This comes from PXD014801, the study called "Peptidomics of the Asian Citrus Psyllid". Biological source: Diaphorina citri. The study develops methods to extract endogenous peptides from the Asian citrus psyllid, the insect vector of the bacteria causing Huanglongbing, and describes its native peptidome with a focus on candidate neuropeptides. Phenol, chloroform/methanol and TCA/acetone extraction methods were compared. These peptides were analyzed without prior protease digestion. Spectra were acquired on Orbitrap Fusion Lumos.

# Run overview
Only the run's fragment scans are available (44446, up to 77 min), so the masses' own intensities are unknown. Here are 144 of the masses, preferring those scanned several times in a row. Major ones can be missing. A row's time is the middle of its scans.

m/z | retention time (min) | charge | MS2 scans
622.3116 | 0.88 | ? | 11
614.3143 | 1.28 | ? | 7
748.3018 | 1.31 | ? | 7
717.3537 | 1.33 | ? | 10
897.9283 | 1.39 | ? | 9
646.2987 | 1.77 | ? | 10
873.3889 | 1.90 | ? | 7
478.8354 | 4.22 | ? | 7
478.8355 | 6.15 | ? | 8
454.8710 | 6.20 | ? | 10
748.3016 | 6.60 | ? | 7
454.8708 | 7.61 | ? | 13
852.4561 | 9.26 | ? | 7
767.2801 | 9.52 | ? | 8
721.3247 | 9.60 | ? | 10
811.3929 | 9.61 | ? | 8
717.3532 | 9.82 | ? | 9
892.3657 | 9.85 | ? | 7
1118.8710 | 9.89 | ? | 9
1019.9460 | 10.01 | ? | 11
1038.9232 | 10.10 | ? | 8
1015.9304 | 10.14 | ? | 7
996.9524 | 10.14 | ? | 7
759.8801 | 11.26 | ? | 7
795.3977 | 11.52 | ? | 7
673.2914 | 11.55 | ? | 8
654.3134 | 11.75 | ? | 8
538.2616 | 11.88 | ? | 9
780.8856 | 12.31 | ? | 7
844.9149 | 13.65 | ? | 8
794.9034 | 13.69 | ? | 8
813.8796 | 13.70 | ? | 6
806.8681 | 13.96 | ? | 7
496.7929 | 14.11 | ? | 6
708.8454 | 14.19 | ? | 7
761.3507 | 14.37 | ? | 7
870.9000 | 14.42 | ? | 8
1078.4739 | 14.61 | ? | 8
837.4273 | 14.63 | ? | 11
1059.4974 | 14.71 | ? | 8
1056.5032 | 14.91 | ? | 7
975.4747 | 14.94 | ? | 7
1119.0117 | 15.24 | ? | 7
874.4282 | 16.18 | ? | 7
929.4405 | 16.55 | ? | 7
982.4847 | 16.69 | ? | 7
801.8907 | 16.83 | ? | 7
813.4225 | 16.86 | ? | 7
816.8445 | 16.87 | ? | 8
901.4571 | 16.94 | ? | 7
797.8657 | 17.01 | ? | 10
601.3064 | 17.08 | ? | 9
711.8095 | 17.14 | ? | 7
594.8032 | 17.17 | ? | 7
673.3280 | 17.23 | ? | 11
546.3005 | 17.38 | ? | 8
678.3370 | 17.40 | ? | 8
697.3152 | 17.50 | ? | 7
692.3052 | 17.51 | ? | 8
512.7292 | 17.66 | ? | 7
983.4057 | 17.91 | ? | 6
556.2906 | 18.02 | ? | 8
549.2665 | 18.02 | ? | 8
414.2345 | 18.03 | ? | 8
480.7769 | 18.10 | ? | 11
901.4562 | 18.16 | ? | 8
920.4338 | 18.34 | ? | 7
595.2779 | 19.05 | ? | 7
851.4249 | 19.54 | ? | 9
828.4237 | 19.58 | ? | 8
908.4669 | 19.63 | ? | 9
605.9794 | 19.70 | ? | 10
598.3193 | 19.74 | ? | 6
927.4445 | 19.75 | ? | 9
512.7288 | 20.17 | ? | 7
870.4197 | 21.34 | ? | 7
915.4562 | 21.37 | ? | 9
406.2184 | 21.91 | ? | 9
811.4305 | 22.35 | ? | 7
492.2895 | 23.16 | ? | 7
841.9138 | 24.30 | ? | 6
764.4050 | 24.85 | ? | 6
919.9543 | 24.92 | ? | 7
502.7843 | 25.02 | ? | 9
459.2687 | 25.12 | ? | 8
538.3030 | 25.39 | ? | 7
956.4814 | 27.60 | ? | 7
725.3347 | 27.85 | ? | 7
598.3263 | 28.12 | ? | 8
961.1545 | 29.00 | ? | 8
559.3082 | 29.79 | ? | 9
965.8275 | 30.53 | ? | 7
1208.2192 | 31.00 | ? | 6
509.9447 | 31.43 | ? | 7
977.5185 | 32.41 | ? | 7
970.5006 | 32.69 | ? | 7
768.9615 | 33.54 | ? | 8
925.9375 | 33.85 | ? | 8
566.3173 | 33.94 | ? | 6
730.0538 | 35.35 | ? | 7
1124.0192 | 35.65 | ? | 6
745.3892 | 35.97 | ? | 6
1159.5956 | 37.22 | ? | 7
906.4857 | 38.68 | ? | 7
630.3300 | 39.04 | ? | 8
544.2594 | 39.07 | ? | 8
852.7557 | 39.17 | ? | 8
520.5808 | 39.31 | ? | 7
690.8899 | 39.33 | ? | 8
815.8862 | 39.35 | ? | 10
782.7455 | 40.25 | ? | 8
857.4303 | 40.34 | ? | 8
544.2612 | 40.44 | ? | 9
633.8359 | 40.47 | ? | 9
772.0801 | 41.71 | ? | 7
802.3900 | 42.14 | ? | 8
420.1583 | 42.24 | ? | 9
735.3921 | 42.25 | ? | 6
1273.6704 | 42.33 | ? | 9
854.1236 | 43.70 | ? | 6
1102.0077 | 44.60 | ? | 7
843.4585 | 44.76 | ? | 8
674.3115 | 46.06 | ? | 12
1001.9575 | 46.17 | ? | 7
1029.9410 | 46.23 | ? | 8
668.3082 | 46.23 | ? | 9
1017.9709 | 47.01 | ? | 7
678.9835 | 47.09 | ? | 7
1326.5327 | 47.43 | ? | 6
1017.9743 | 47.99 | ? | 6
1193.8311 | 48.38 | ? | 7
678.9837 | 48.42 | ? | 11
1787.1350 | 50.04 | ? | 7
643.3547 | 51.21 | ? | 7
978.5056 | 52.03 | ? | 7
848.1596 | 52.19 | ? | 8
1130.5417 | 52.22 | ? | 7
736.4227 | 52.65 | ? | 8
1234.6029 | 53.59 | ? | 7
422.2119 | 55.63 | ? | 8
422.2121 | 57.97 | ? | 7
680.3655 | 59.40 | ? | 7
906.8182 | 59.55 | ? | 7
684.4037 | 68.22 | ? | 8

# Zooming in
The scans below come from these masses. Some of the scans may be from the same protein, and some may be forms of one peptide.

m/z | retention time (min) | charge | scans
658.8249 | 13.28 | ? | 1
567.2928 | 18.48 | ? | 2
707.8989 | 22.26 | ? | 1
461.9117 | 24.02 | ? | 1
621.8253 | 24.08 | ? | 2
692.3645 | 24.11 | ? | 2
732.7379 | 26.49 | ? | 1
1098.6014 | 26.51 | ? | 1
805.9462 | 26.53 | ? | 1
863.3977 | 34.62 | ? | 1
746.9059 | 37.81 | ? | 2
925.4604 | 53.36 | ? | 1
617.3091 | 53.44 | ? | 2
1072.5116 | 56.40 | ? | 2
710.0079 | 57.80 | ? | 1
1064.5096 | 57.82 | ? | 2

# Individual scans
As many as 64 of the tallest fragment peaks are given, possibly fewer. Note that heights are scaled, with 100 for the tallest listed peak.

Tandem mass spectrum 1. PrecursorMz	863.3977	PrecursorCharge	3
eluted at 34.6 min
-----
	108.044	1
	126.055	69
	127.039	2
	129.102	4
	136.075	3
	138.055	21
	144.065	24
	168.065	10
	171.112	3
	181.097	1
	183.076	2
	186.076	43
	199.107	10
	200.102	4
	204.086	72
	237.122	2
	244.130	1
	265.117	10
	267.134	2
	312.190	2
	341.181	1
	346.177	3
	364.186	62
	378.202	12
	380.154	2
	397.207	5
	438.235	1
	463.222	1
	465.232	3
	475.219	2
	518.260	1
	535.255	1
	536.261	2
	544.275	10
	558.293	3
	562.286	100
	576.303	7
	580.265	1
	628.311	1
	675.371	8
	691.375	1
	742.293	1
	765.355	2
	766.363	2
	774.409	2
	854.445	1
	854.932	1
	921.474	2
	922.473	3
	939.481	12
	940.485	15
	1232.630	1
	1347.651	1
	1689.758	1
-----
Fragment assignments: y6 at 691.375, y7 at 854.445, y10 at 1232.630, y11 at 1347.651, b2 at 200.102, y1-H2O at 129.102, b2-NH3 at 183.076, Y immonium at 136.075
Match: AQYSDLDYADVDYKSYGPINYK (low, 60%)

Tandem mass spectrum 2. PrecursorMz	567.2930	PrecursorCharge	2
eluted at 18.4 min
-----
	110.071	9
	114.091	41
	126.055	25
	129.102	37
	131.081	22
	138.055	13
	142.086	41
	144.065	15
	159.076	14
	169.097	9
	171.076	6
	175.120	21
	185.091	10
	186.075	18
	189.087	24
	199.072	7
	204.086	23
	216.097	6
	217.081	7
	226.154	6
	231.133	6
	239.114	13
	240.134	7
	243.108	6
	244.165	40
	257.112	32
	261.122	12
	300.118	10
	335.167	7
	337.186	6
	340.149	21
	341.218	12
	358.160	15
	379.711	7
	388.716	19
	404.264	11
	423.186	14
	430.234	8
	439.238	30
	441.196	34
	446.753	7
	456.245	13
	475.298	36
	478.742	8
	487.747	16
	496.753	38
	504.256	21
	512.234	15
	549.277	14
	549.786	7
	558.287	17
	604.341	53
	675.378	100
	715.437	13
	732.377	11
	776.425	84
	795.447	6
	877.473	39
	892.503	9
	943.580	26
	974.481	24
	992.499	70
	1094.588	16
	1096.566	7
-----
Fragment assignments: y1 at 175.120, y3 at 404.264, y4 at 475.298, y5 at 604.341, y6 at 675.378, y7 at 776.425, y7++ at 388.716, y8 at 877.473, y8++ at 439.238, y9 at 992.499, y9++ at 496.753, b1 at 142.086, b2 at 257.112, b3 at 358.160, y7-H2O++ at 379.711, y8-H2O++ at 430.234, y9-H2O at 974.481, y9-H2O++ at 487.747, b3-H2O at 340.149, b4-H2O at 441.196, b5-H2O at 512.234, a1 at 114.091, p-H2O++ at 558.287, DT-CO internal at 189.087, DT-H2O internal at 199.072, DT internal at 217.081
Match: (ac)-VDTTAEATKR (high, 99%)

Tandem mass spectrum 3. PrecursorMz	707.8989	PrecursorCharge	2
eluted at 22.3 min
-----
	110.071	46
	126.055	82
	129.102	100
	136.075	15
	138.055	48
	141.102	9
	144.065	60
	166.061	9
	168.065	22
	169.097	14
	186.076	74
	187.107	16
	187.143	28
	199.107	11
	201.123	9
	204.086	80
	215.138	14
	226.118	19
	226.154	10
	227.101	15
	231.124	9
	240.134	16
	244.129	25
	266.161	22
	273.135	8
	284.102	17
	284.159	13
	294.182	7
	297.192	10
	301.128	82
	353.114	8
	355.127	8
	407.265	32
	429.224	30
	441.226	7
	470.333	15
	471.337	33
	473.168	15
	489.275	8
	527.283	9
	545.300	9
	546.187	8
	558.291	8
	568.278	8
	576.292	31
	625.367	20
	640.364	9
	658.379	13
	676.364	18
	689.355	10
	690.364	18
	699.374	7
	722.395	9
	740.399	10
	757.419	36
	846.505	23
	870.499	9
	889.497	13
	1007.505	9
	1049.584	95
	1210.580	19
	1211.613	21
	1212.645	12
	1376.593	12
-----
Fragment assignments: y7 at 757.419, y8 at 870.499, b2 at 215.138, b5 at 545.300, b6 at 658.379, y7-NH3 at 740.399, b4-NH3 at 441.226, b5-H2O at 527.283, b6-H2O at 640.364, a2 at 187.143, p-NH3++ at 699.374
Match: TIDKSIPAKNTLN (fairly high, 90%)

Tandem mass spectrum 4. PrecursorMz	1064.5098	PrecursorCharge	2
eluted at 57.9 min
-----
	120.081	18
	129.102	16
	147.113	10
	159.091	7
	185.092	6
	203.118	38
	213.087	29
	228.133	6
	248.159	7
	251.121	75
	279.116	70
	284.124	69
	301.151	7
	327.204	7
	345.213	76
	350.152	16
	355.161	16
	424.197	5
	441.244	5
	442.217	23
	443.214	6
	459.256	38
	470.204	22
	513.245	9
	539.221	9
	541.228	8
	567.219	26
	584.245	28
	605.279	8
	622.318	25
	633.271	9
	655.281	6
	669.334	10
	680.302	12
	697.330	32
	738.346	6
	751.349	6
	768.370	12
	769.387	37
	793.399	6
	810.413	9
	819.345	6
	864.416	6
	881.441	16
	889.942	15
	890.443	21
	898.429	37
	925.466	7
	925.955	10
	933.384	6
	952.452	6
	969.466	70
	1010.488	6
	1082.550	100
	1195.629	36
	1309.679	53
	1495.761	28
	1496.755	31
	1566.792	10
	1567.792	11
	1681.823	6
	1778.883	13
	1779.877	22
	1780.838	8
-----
Fragment assignments: y1 at 147.113, y2 at 248.159, y3 at 345.213, y4 at 459.256, y5 at 622.318, y6 at 769.387, y7 at 898.429, y8 at 969.466, y9 at 1082.550, y10 at 1195.629, y11 at 1309.679, y12 at 1495.761, y13 at 1566.792, y14 at 1681.823, y15 at 1778.883, y15++ at 889.942, y16++ at 925.466, b2 at 279.116, b3 at 350.152, b6 at 633.271, b7 at 819.345, b8 at 933.384, y1-H2O at 129.102, y3-H2O at 327.204, y4-H2O at 441.244, a2 at 251.121, a6 at 605.279, PD-CO internal at 185.092, PD internal at 213.087, NI internal at 228.133, APD internal at 284.124, APDA internal at 355.161, PDAW internal at 470.204, PDAWN internal at 584.245, PDAWNI internal at 697.330, F immonium at 120.081, W immonium at 159.091, y15++ isotope at 890.443, y12 isotope at 1496.755, y13 isotope at 1567.792, y15 isotope at 1779.877
Match: FMAPDAWNILAEFYNPTK (high, 99%)

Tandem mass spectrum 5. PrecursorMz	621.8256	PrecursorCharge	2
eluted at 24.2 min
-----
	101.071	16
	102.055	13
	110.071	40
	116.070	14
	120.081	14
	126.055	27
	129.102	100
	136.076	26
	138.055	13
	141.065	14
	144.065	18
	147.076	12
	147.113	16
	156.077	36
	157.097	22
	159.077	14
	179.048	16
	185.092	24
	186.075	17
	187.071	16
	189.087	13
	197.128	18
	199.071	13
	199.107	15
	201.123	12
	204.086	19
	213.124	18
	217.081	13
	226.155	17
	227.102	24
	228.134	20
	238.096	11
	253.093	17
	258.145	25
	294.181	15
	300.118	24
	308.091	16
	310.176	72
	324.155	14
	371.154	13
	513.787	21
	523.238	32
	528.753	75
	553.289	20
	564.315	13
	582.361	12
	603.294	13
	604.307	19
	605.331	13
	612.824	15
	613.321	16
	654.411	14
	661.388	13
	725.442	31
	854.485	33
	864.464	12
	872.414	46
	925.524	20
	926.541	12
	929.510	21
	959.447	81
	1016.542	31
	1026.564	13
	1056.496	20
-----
Fragment assignments: y1 at 156.077, y5 at 654.411, y6 at 725.442, y7 at 854.485, y8 at 925.524, y9 at 1026.564, y9++ at 513.787, y10++ at 564.315, b2 at 217.081, b2-H2O at 199.071, b3-H2O at 300.118, b4-H2O at 371.154, a2 at 189.087, p-H2O++ at 612.824, p-NH3++ at 613.321, E immonium at 102.055, H immonium at 110.071
Match: DTTAEATKRLH (high, 99%)

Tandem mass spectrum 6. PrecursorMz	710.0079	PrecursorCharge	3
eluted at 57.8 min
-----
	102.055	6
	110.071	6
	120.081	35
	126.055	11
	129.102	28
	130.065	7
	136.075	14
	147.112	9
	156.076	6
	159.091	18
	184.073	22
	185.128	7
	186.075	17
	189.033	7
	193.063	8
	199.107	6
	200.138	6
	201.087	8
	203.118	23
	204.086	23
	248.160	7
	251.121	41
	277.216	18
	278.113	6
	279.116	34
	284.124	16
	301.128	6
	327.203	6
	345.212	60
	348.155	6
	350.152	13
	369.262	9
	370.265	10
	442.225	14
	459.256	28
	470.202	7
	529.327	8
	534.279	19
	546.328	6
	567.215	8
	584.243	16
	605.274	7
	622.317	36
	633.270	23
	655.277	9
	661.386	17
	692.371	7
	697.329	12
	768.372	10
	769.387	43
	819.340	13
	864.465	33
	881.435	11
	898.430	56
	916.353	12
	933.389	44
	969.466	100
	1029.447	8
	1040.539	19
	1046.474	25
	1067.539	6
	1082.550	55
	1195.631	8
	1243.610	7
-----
The same neutral mass as scan 4, at another charge and at about the same time. Recurring here: that scan's y3, y4, y5, y6, y7, y8, y9 and y10.
Fragment assignments: y1 at 147.112, y2 at 248.160, y3 at 345.212, y4 at 459.256, y5 at 622.317, y6 at 769.387, y7 at 898.430, y8 at 969.466, y9 at 1082.550, y10 at 1195.631, b2 at 279.116, b3 at 350.152, b6 at 633.270, b7 at 819.340, b8 at 933.389, b9 at 1046.474, y1-H2O at 129.102, y3-H2O at 327.203, y4-NH3 at 442.225, b9-NH3 at 1029.447, a2 at 251.121, a6 at 605.274, LA internal at 185.128, PT internal at 199.107, AE internal at 201.087, YN internal at 278.113, APD internal at 284.124, WN internal at 301.128, AEF internal at 348.155, PDAW internal at 470.202, PDAWN internal at 584.243, PDAWNI internal at 697.329, E immonium at 102.055, F immonium at 120.081, Y immonium at 136.075, W immonium at 159.091
Match: FMAPDAWNILAEFYNPTK (high, 99%)

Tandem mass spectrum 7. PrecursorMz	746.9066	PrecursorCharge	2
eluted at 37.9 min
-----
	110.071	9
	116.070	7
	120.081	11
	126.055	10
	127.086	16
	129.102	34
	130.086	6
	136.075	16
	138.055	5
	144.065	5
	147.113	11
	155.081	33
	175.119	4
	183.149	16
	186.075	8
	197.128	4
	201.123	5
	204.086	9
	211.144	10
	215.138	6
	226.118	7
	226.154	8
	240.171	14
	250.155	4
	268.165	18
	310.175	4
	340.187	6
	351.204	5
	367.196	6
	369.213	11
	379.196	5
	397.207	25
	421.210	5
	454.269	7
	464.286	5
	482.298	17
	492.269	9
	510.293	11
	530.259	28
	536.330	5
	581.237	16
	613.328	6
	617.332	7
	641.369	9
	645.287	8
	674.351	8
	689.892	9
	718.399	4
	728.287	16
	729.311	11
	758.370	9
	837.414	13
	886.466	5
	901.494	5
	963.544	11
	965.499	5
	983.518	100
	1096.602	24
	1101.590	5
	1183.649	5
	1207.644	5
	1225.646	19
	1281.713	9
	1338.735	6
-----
Fragment assignments: y1 at 147.113, y2 at 310.175, y3 at 367.196, y4 at 530.259, y5 at 645.287, y6 at 758.370, y7 at 886.466, y8 at 983.518, y8++ at 492.269, y9 at 1096.602, y10 at 1225.646, y10++ at 613.328, y11 at 1338.735, y12++ at 718.399, b2 at 155.081, b3 at 268.165, b4 at 397.207, b5 at 510.293, b9 at 963.544, y1-H2O at 129.102, y1-NH3 at 130.086, y8-H2O at 965.499, y10-H2O at 1207.644, b3-H2O at 250.155, b4-H2O at 379.196, a2 at 127.086, a3 at 240.171, a4 at 369.213, a5 at 482.298, PI-CO internal at 183.149, PI internal at 211.144, PK internal at 226.154, PIE internal at 340.187, PKLD internal at 454.269, PKLDY internal at 617.332, PKLDYG internal at 674.351, Y immonium at 136.075
Match: GPIELPKLDYGYK (high, 99%)

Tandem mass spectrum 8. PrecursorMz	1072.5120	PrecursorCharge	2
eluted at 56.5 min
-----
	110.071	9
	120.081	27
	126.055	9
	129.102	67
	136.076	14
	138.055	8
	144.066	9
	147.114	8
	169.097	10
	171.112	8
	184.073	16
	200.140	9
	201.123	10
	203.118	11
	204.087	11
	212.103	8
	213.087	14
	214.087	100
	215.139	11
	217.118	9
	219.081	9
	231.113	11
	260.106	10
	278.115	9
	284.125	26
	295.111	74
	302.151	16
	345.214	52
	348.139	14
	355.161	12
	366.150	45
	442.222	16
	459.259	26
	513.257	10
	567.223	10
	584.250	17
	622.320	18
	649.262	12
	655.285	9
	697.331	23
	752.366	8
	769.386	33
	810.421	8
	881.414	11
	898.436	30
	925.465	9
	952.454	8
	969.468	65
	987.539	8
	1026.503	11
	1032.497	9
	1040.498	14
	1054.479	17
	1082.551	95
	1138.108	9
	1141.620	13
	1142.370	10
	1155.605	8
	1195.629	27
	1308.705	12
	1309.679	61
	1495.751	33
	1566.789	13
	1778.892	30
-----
Against scan 4, the neutral mass is about 16.00 Da heavier. The peaks in common include that scan's y8, y9, y10, y11, y12, y13, y15 and y16++. Moved by the same mass: that scan's b3 to 366.150, b6 to 649.262.
Fragment assignments: y1 at 147.114, y3 at 345.214, y4 at 459.259, y5 at 622.320, y6 at 769.386, y7 at 898.436, y8 at 969.468, y9 at 1082.551, y10 at 1195.629, y11 at 1309.679, y12 at 1495.751, y13 at 1566.789, y15 at 1778.892, y16++ at 925.465, b2 at 295.111, b3 at 366.150, b6 at 649.262, y1-H2O at 129.102, y4-NH3 at 442.222, y6-NH3 at 752.366, y7-NH3 at 881.414, y8-NH3 at 952.454, b2-CH4SO at 231.113, b3-CH4SO at 302.151, b3-H2O at 348.139, AP internal at 169.097, NP internal at 212.103, PD internal at 213.087, M(ox)A internal at 219.081, YN internal at 278.115, APD internal at 284.125, APDA internal at 355.161, PDAWN internal at 584.250, PDAWNI internal at 697.331, F immonium at 120.081, Y immonium at 136.076
Match: FM(ox)APDAWNILAEFYNPTK (high, 99%)

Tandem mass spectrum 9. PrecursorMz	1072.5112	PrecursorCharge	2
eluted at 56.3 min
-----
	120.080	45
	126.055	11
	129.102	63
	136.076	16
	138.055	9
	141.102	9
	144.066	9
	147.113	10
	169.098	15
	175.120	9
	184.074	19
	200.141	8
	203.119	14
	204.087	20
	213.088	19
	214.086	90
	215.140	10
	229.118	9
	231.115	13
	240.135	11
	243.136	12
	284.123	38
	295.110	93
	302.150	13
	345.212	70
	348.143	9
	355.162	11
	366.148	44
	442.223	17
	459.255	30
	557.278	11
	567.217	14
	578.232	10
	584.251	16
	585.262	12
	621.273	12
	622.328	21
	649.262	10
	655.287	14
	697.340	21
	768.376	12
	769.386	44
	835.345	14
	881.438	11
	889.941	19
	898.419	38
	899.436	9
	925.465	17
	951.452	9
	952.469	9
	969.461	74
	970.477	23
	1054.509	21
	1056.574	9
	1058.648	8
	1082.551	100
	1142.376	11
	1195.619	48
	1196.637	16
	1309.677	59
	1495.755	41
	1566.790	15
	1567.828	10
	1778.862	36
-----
Same precursor as scan 8 and at about the same time. Recurring here: that scan's y8, y9, y10, y11, y12, y13, y15 and y16++.
Fragment assignments: y1 at 147.113, y3 at 345.212, y4 at 459.255, y5 at 622.328, y6 at 769.386, y7 at 898.419, y8 at 969.461, y9 at 1082.551, y10 at 1195.619, y11 at 1309.677, y12 at 1495.755, y13 at 1566.790, y15 at 1778.862, y15++ at 889.941, y16++ at 925.465, b2 at 295.110, b3 at 366.148, b5 at 578.232, b6 at 649.262, b7 at 835.345, y1-H2O at 129.102, y4-NH3 at 442.223, y8-H2O at 951.452, y15-NH3++ at 881.438, b3-CH4SO at 302.150, b3-H2O at 348.143, b6-CH4SO at 585.262, a6 at 621.273, AP-CO internal at 141.102, AP internal at 169.098, PD internal at 213.088, APD internal at 284.123, APDA internal at 355.162, F immonium at 120.080, Y immonium at 136.076
Match: FM(ox)APDAWNILAEFYNPTK (high, 99%)

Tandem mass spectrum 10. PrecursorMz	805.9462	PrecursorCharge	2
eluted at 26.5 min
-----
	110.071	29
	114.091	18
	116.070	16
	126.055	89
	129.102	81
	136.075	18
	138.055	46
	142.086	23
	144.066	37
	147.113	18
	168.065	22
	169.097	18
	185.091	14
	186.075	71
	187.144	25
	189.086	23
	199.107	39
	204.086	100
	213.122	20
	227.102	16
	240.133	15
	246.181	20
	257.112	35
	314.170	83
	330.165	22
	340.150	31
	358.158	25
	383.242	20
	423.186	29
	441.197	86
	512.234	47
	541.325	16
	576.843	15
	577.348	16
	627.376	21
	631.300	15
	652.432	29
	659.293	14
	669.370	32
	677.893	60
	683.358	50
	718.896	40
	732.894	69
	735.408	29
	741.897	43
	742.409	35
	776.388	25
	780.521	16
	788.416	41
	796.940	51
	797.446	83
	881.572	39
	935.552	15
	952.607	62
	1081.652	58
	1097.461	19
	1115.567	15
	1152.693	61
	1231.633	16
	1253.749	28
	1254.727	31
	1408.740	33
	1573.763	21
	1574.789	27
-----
Compared with scan 2, this peptide measures about 477.31 Da heavier. Recurring here: scan 2's b1, b2 and b3. Shifted by that mass: that scan's y1 to 652.432 (y5 here), y3 to 881.572 (y7 here), y4 to 952.607 (y8 here), y5 to 1081.652 (y9 here), y6 to 1152.693 (y10 here).
Fragment assignments: y1 at 147.113, y2 at 246.181, y3 at 383.242, y5 at 652.432, y6 at 780.521, y7 at 881.572, y8 at 952.607, y9 at 1081.652, y9++ at 541.325, y10 at 1152.693, y10++ at 576.843, y11 at 1253.749, y11++ at 627.376, y12++ at 677.893, y13++ at 735.408, b1 at 142.086, b2 at 257.112, b3 at 358.158, b6 at 659.293, b10 at 1115.567, b12++ at 683.358, b13++ at 732.894, y1-H2O at 129.102, y12-NH3++ at 669.370, b3-H2O at 340.150, b4-H2O at 441.197, b5-H2O at 512.234, a1 at 114.091, a3 at 330.165, p-H2O++ at 796.940, p-NH3++ at 797.446, H immonium at 110.071, y10++ isotope at 577.348
Match: (ac)-VDTTAEATKRLHVK (high, 99%)

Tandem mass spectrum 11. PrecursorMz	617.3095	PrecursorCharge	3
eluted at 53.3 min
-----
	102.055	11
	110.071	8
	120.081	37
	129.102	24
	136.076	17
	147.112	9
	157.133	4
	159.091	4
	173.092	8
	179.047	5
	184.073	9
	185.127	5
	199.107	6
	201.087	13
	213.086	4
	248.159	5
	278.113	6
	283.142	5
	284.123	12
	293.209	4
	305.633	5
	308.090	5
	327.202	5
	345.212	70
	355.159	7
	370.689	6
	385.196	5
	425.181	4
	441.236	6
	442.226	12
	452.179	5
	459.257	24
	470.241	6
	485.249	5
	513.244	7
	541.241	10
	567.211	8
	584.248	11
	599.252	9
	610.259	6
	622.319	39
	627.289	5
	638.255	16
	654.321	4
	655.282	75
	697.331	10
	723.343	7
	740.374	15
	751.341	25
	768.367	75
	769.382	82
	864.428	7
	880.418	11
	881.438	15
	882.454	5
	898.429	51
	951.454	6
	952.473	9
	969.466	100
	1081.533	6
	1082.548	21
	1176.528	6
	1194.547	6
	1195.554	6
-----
Against scan 6, the neutral mass is about 278.10 Da lighter. The peaks in common include scan 6's y2, y3, y4, y5, y6, y7, y8 and y9. Moved by the same mass: that scan's b7 to 541.241 (b5 here), b8 to 655.282 (b6 here), b9 to 768.367 (b7 here).
Fragment assignments: y1 at 147.112, y2 at 248.159, y3 at 345.212, y4 at 459.257, y5 at 622.319, y6 at 769.382, y6++ at 385.196, y7 at 898.429, y8 at 969.466, y9 at 1082.548, b3 at 284.123, b4 at 355.159, b5 at 541.241, b6 at 655.282, b7 at 768.367, b10 at 1081.533, y1-H2O at 129.102, y3-H2O at 327.202, y4-NH3 at 442.226, y7-H2O at 880.418, y8-H2O at 951.454, b6-NH3 at 638.255, b7-NH3 at 751.341, b8-NH3 at 864.428, a5 at 513.244, a6 at 627.289, a7 at 740.374, LA-CO internal at 157.133, AE-CO internal at 173.092, LA internal at 185.127, PT internal at 199.107, AE internal at 201.087, PD internal at 213.086, YN internal at 278.113, FYN internal at 425.181, AWNI internal at 485.249, PDAWN internal at 584.248, PDAWNI internal at 697.331, E immonium at 102.055, F immonium at 120.081, Y immonium at 136.076, W immonium at 159.091
Match: APDAWNILAEFYNPTK (high, 99%)

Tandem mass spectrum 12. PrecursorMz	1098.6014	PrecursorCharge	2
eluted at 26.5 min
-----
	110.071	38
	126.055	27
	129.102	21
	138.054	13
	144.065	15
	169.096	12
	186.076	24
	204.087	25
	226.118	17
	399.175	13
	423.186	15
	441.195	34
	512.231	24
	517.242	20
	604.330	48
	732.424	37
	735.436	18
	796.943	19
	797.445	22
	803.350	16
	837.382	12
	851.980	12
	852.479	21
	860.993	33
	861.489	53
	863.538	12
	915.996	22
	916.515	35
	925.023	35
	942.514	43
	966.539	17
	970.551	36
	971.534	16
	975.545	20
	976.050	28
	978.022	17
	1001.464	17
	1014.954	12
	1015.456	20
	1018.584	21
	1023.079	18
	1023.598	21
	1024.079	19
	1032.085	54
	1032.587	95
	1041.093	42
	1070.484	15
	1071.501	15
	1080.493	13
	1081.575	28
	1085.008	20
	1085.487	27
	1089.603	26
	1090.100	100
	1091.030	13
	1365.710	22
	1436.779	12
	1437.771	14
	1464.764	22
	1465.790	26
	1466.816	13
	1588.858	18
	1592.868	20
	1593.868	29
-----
Fragment assignments: y5 at 604.330, y6 at 732.424, y17++ at 970.551, b12 at 1365.710, b13 at 1464.764, b14 at 1592.868, b14++ at 796.943, b15++ at 860.993, b16++ at 925.023, b17++ at 975.545, b18++ at 1032.085, b4-H2O at 441.195, b5-H2O at 512.231, b15-H2O++ at 851.980, b15-NH3++ at 852.479, b16-NH3++ at 916.515, b17-H2O++ at 966.539, b18-H2O++ at 1023.079, a13 at 1436.779, p-H2O++ at 1089.603, p-NH3++ at 1090.100, H immonium at 110.071, b14++ isotope at 797.445, b15++ isotope at 861.489, b17++ isotope at 976.050, b18++ isotope at 1032.587, a13 isotope at 1437.771, b14 isotope at 1593.868
Match: (ac)-VDTTAEATKRLHVKKQTLD (fairly high, 90%)

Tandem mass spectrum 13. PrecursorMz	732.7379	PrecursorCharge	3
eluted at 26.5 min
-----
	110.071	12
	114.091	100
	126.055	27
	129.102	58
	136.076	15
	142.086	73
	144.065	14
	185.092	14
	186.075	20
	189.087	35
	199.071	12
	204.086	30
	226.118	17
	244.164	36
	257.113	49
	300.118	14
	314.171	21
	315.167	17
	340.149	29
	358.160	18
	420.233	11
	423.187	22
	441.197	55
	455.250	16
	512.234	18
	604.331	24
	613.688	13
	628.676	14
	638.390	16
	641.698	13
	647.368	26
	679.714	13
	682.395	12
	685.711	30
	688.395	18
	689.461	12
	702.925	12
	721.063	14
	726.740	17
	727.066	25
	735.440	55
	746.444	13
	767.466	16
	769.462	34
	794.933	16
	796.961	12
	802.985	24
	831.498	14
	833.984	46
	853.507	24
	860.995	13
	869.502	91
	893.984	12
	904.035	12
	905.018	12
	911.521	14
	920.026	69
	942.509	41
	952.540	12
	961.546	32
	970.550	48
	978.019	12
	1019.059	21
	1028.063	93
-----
Same neutral mass as scan 12, in a different charge state and at about the same time. Shared peaks include that scan's b15++, y5 and y17++.
Fragment assignments: y5 at 604.331, y7 at 831.498, y13++ at 769.462, y14++ at 833.984, y15++ at 869.502, y16++ at 920.026, y16+++ at 613.688, y17++ at 970.550, y17+++ at 647.368, y18++ at 1028.063, y18+++ at 685.711, b1 at 142.086, b2 at 257.113, b3 at 358.160, b15++ at 860.995, y17-H2O++ at 961.546, y18-H2O++ at 1019.059, b3-H2O at 340.149, b4-H2O at 441.197, b5-H2O at 512.234, a1 at 114.091, p-H2O+++ at 726.740, p-NH3+++ at 727.066, H immonium at 110.071
Match: (ac)-VDTTAEATKRLHVKKQTLD (high, 99%)

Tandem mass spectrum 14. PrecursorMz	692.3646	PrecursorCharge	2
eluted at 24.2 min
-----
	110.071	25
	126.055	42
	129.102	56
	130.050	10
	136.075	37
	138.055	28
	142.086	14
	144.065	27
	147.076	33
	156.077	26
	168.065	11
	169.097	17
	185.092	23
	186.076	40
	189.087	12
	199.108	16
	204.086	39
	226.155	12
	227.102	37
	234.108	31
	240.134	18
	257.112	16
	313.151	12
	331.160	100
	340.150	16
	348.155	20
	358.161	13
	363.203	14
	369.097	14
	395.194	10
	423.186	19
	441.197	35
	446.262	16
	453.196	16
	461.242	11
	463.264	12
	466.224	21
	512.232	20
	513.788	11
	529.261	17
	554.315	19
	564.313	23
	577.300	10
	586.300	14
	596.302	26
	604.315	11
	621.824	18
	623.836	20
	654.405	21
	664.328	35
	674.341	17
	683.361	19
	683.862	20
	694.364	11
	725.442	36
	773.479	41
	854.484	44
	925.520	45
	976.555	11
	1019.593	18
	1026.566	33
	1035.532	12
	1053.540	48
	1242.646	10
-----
Against scan 10, the neutral mass is about 227.16 Da lighter. Recurring here: that scan's b1, b2 and b3. Shifted by that mass: that scan's y3 to 156.077 (y1 here), y7 to 654.405 (y5 here), y8 to 725.442 (y6 here), y9 to 854.484 (y7 here), y10 to 925.520 (y8 here).
Fragment assignments: y1 at 156.077, y5 at 654.405, y6 at 725.442, y7 at 854.484, y8 at 925.520, y8++ at 463.264, y9 at 1026.566, y9++ at 513.788, y10++ at 564.313, y11 at 1242.646, y11++ at 621.824, b1 at 142.086, b2 at 257.112, b3 at 358.161, b3-H2O at 340.150, b4-H2O at 441.197, b5-H2O at 512.232, p-H2O++ at 683.361, H immonium at 110.071, p-H2O++ isotope at 683.862
Match: (ac)-VDTTAEATKRLH (high, 99%)

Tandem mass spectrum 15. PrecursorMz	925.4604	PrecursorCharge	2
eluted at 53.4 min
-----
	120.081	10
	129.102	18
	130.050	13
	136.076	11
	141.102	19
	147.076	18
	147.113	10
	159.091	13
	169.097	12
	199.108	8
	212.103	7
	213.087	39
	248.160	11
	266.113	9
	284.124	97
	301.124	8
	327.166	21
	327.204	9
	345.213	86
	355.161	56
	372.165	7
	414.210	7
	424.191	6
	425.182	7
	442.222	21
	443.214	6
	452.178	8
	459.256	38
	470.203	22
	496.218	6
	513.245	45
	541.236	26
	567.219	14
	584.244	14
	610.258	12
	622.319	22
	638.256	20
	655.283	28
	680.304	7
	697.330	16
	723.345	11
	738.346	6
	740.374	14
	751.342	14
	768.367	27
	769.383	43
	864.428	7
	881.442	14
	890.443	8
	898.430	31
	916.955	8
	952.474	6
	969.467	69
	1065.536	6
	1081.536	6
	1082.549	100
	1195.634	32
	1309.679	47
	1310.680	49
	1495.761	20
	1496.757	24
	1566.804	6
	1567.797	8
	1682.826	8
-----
Same neutral mass as scan 11, in a different charge state and at about the same time. Recurring here: that scan's y2, y3, y4, y5, y6, y7, y8 and y9.
Fragment assignments: y1 at 147.113, y2 at 248.160, y3 at 345.213, y4 at 459.256, y5 at 622.319, y6 at 769.383, y7 at 898.430, y8 at 969.467, y9 at 1082.549, y10 at 1195.634, y11 at 1309.679, y12 at 1495.761, y13 at 1566.804, b2 at 169.097, b3 at 284.124, b4 at 355.161, b5 at 541.236, b6 at 655.283, b7 at 768.367, b8 at 881.442, b10 at 1081.536, y1-H2O at 129.102, y3-H2O at 327.204, b3-H2O at 266.113, b6-NH3 at 638.256, b7-NH3 at 751.342, b8-NH3 at 864.428, a2 at 141.102, a4 at 327.166, a5 at 513.245, a7 at 740.374, PT internal at 199.108, NP internal at 212.103, PD internal at 213.087, AWN internal at 372.165, WNI internal at 414.210, FYN internal at 425.182, PDAW internal at 470.203, PDAWN internal at 584.244, PDAWNI internal at 697.330, F immonium at 120.081, Y immonium at 136.076, W immonium at 159.091, y11 isotope at 1310.680, y12 isotope at 1496.757, y13 isotope at 1567.797
Match: APDAWNILAEFYNPTK (high, 99%)

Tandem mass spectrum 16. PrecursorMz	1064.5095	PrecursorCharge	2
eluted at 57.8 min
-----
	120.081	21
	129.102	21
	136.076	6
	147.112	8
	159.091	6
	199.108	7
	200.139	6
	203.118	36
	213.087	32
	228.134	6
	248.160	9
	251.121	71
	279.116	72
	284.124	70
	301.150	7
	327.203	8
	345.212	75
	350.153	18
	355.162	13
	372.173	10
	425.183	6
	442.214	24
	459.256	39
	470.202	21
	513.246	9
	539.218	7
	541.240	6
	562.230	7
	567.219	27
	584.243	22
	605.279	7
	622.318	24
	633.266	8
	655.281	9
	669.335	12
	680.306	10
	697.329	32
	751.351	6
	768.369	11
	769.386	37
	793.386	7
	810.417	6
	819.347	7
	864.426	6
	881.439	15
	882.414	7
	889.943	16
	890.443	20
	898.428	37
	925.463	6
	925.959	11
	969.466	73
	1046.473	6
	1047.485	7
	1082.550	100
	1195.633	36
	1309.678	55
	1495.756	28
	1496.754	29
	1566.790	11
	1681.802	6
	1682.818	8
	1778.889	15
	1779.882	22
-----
Same precursor as scan 4 and at about the same time. Recurring here: that scan's y8, y9, y10, y11, y12, y13, y15++ and y16++.
Fragment assignments: y1 at 147.112, y2 at 248.160, y3 at 345.212, y4 at 459.256, y5 at 622.318, y6 at 769.386, y7 at 898.428, y8 at 969.466, y9 at 1082.550, y10 at 1195.633, y11 at 1309.678, y12 at 1495.756, y13 at 1566.790, y15++ at 889.943, y16++ at 925.463, b2 at 279.116, b3 at 350.153, b5 at 562.230, b6 at 633.266, b7 at 819.347, b9 at 1046.473, y1-H2O at 129.102, y3-H2O at 327.203, a2 at 251.121, PT internal at 199.108, NI-CO internal at 200.139, PD internal at 213.087, NI internal at 228.134, APD internal at 284.124, APDA internal at 355.162, FYN internal at 425.183, PDAW internal at 470.202, PDAWN internal at 584.243, PDAWNI internal at 697.329, F immonium at 120.081, Y immonium at 136.076, W immonium at 159.091, y15++ isotope at 890.443, y16++ isotope at 925.959, b9 isotope at 1047.485, y12 isotope at 1496.754
Match: FMAPDAWNILAEFYNPTK (high, 99%)

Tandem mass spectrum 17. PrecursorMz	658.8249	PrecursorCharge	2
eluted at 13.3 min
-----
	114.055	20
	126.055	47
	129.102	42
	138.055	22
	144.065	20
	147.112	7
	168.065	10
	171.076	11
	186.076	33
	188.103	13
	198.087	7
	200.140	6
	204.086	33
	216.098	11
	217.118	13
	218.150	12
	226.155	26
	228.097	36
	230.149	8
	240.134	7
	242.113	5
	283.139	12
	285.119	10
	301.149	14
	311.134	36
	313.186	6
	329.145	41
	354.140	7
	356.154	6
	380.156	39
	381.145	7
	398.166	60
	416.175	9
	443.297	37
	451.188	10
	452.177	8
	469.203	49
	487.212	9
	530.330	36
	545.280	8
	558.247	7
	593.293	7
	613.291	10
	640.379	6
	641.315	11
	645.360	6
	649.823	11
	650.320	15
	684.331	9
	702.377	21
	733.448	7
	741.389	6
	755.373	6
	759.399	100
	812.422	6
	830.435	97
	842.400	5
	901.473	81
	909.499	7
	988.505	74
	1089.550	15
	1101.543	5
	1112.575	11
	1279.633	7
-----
Fragment assignments: y1 at 147.112, y2 at 218.150, y4 at 443.297, y5 at 530.330, y6 at 645.360, y7 at 702.377, y8 at 759.399, y9 at 830.435, y10 at 901.473, y11 at 988.505, y12 at 1089.550, y12++ at 545.280, b1 at 114.055, b2 at 228.097, b3 at 329.145, b4 at 416.175, b5 at 487.212, b6 at 558.247, y1-H2O at 129.102, y2-H2O at 200.140, y8-H2O at 741.389, y9-H2O at 812.422, y13-H2O++ at 593.293, b3-H2O at 311.134, b4-H2O at 398.166, b5-H2O at 469.203, a3 at 301.149, p-H2O++ at 649.823, NT-CO internal at 188.103, NT-H2O internal at 198.087, NT internal at 216.098, PK internal at 226.155, SPK internal at 313.186, p-H2O++ isotope at 650.320
Match: (ac)-ANTSAAGGDSPKAK (high, 99%)

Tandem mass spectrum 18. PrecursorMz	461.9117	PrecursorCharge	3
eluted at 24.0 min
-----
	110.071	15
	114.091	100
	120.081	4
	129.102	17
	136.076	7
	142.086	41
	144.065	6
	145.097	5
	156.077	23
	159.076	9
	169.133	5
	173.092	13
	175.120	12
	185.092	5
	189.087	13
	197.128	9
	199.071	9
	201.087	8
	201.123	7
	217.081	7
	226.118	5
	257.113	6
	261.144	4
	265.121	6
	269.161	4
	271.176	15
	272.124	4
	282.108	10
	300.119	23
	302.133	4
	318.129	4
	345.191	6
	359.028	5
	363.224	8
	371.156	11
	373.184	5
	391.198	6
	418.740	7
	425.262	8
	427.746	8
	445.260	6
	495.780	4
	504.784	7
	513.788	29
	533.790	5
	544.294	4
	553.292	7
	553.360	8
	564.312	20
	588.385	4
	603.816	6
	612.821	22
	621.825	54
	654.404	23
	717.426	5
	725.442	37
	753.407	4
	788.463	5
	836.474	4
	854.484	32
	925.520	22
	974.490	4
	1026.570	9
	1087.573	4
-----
Same neutral mass as scan 14, in a different charge state and at about the same time. Recurring here: scan 14's y5, y6, y7, y8, y9, y9++, y10++ and y11++.
Fragment assignments: y1 at 156.077, y2 at 269.161, y3 at 425.262, y4 at 553.360, y5 at 654.404, y6 at 725.442, y6++ at 363.224, y7 at 854.484, y7++ at 427.746, y8 at 925.520, y9 at 1026.570, y9++ at 513.788, y10++ at 564.312, y11++ at 621.825, b1 at 142.086, b2 at 257.113, y7-H2O at 836.474, y7-H2O++ at 418.740, y9-H2O++ at 504.784, y11-H2O++ at 612.821, a1 at 114.091, TA-CO internal at 145.097, TA internal at 173.092, DT-CO internal at 189.087, DT-H2O internal at 199.071, AE internal at 201.087, DT internal at 217.081, AEA internal at 272.124, DTT-H2O internal at 300.119, TAE internal at 302.133, DTT internal at 318.129, H immonium at 110.071
Match: (ac)-VDTTAEATKRLH (high, 99%)

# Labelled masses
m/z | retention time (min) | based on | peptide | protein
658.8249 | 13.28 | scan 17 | (ac)-ANTSAAGGDSPKAK | Bifunctional 3'-phosphoadenosine 5'-phosphosulfate synthase-like (A0A3Q0JAI0)
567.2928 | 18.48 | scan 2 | (ac)-VDTTAEATKR | Sorting nexin-3 (A0A1S3D9U8)
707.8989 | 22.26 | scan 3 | TIDKSIPAKNTLN | Collagen alpha-2(IV) chain-like isoform X1 (A0A3Q0J4A6)
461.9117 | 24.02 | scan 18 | (ac)-VDTTAEATKRLH | Sorting nexin-3 (A0A1S3D9U8)
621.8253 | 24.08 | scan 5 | DTTAEATKRLH | Sorting nexin-3 (A0A1S3D9U8)
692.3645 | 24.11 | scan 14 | (ac)-VDTTAEATKRLH | Sorting nexin-3 (A0A1S3D9U8)
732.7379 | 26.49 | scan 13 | (ac)-VDTTAEATKRLHVKKQTLD | Sorting nexin-3 (A0A1S3D9U8)
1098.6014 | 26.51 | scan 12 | (ac)-VDTTAEATKRLHVKKQTLD | Sorting nexin-3 (A0A1S3D9U8)
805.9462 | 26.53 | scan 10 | (ac)-VDTTAEATKRLHVK | Sorting nexin-3 (A0A1S3D9U8)
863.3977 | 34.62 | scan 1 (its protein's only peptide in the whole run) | AQYSDLDYADVDYKSYGPINYK (uncertain) | Uncharacterized protein LOC103513120 (A0A1S4EGJ0), if the peptide is right (rests on one peptide)
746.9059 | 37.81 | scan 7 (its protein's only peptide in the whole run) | GPIELPKLDYGYK | Superoxide dismutase (A0A1S3CW15) (rests on one peptide)
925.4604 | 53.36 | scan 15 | APDAWNILAEFYNPTK | Bifunctional 3'-phosphoadenosine 5'-phosphosulfate synthase-like (A0A3Q0JAI0)
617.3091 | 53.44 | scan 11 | APDAWNILAEFYNPTK | Bifunctional 3'-phosphoadenosine 5'-phosphosulfate synthase-like (A0A3Q0JAI0)
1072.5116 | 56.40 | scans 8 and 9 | FM(ox)APDAWNILAEFYNPTK | Bifunctional 3'-phosphoadenosine 5'-phosphosulfate synthase-like (A0A3Q0JAI0)
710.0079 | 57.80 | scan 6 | FMAPDAWNILAEFYNPTK | Bifunctional 3'-phosphoadenosine 5'-phosphosulfate synthase-like (A0A3Q0JAI0)
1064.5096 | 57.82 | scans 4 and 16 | FMAPDAWNILAEFYNPTK | Bifunctional 3'-phosphoadenosine 5'-phosphosulfate synthase-like (A0A3Q0JAI0)

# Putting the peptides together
- Scans 2, 5, 10, 12, 13, 14 and 18: 5 peptides of Sorting nexin-3 (LOC103514182, A0A1S3D9U8). These scans cover residues 2-20 of its 163 residues.
- Scans 4, 6, 8, 9, 11, 15, 16 and 17: 3 peptides of Bifunctional 3'-phosphoadenosine 5'-phosphosulfate synthase-like (LOC103517628, A0A3Q0JAI0). These scans cover residues 2-15 and 498-515 of its 515 residues.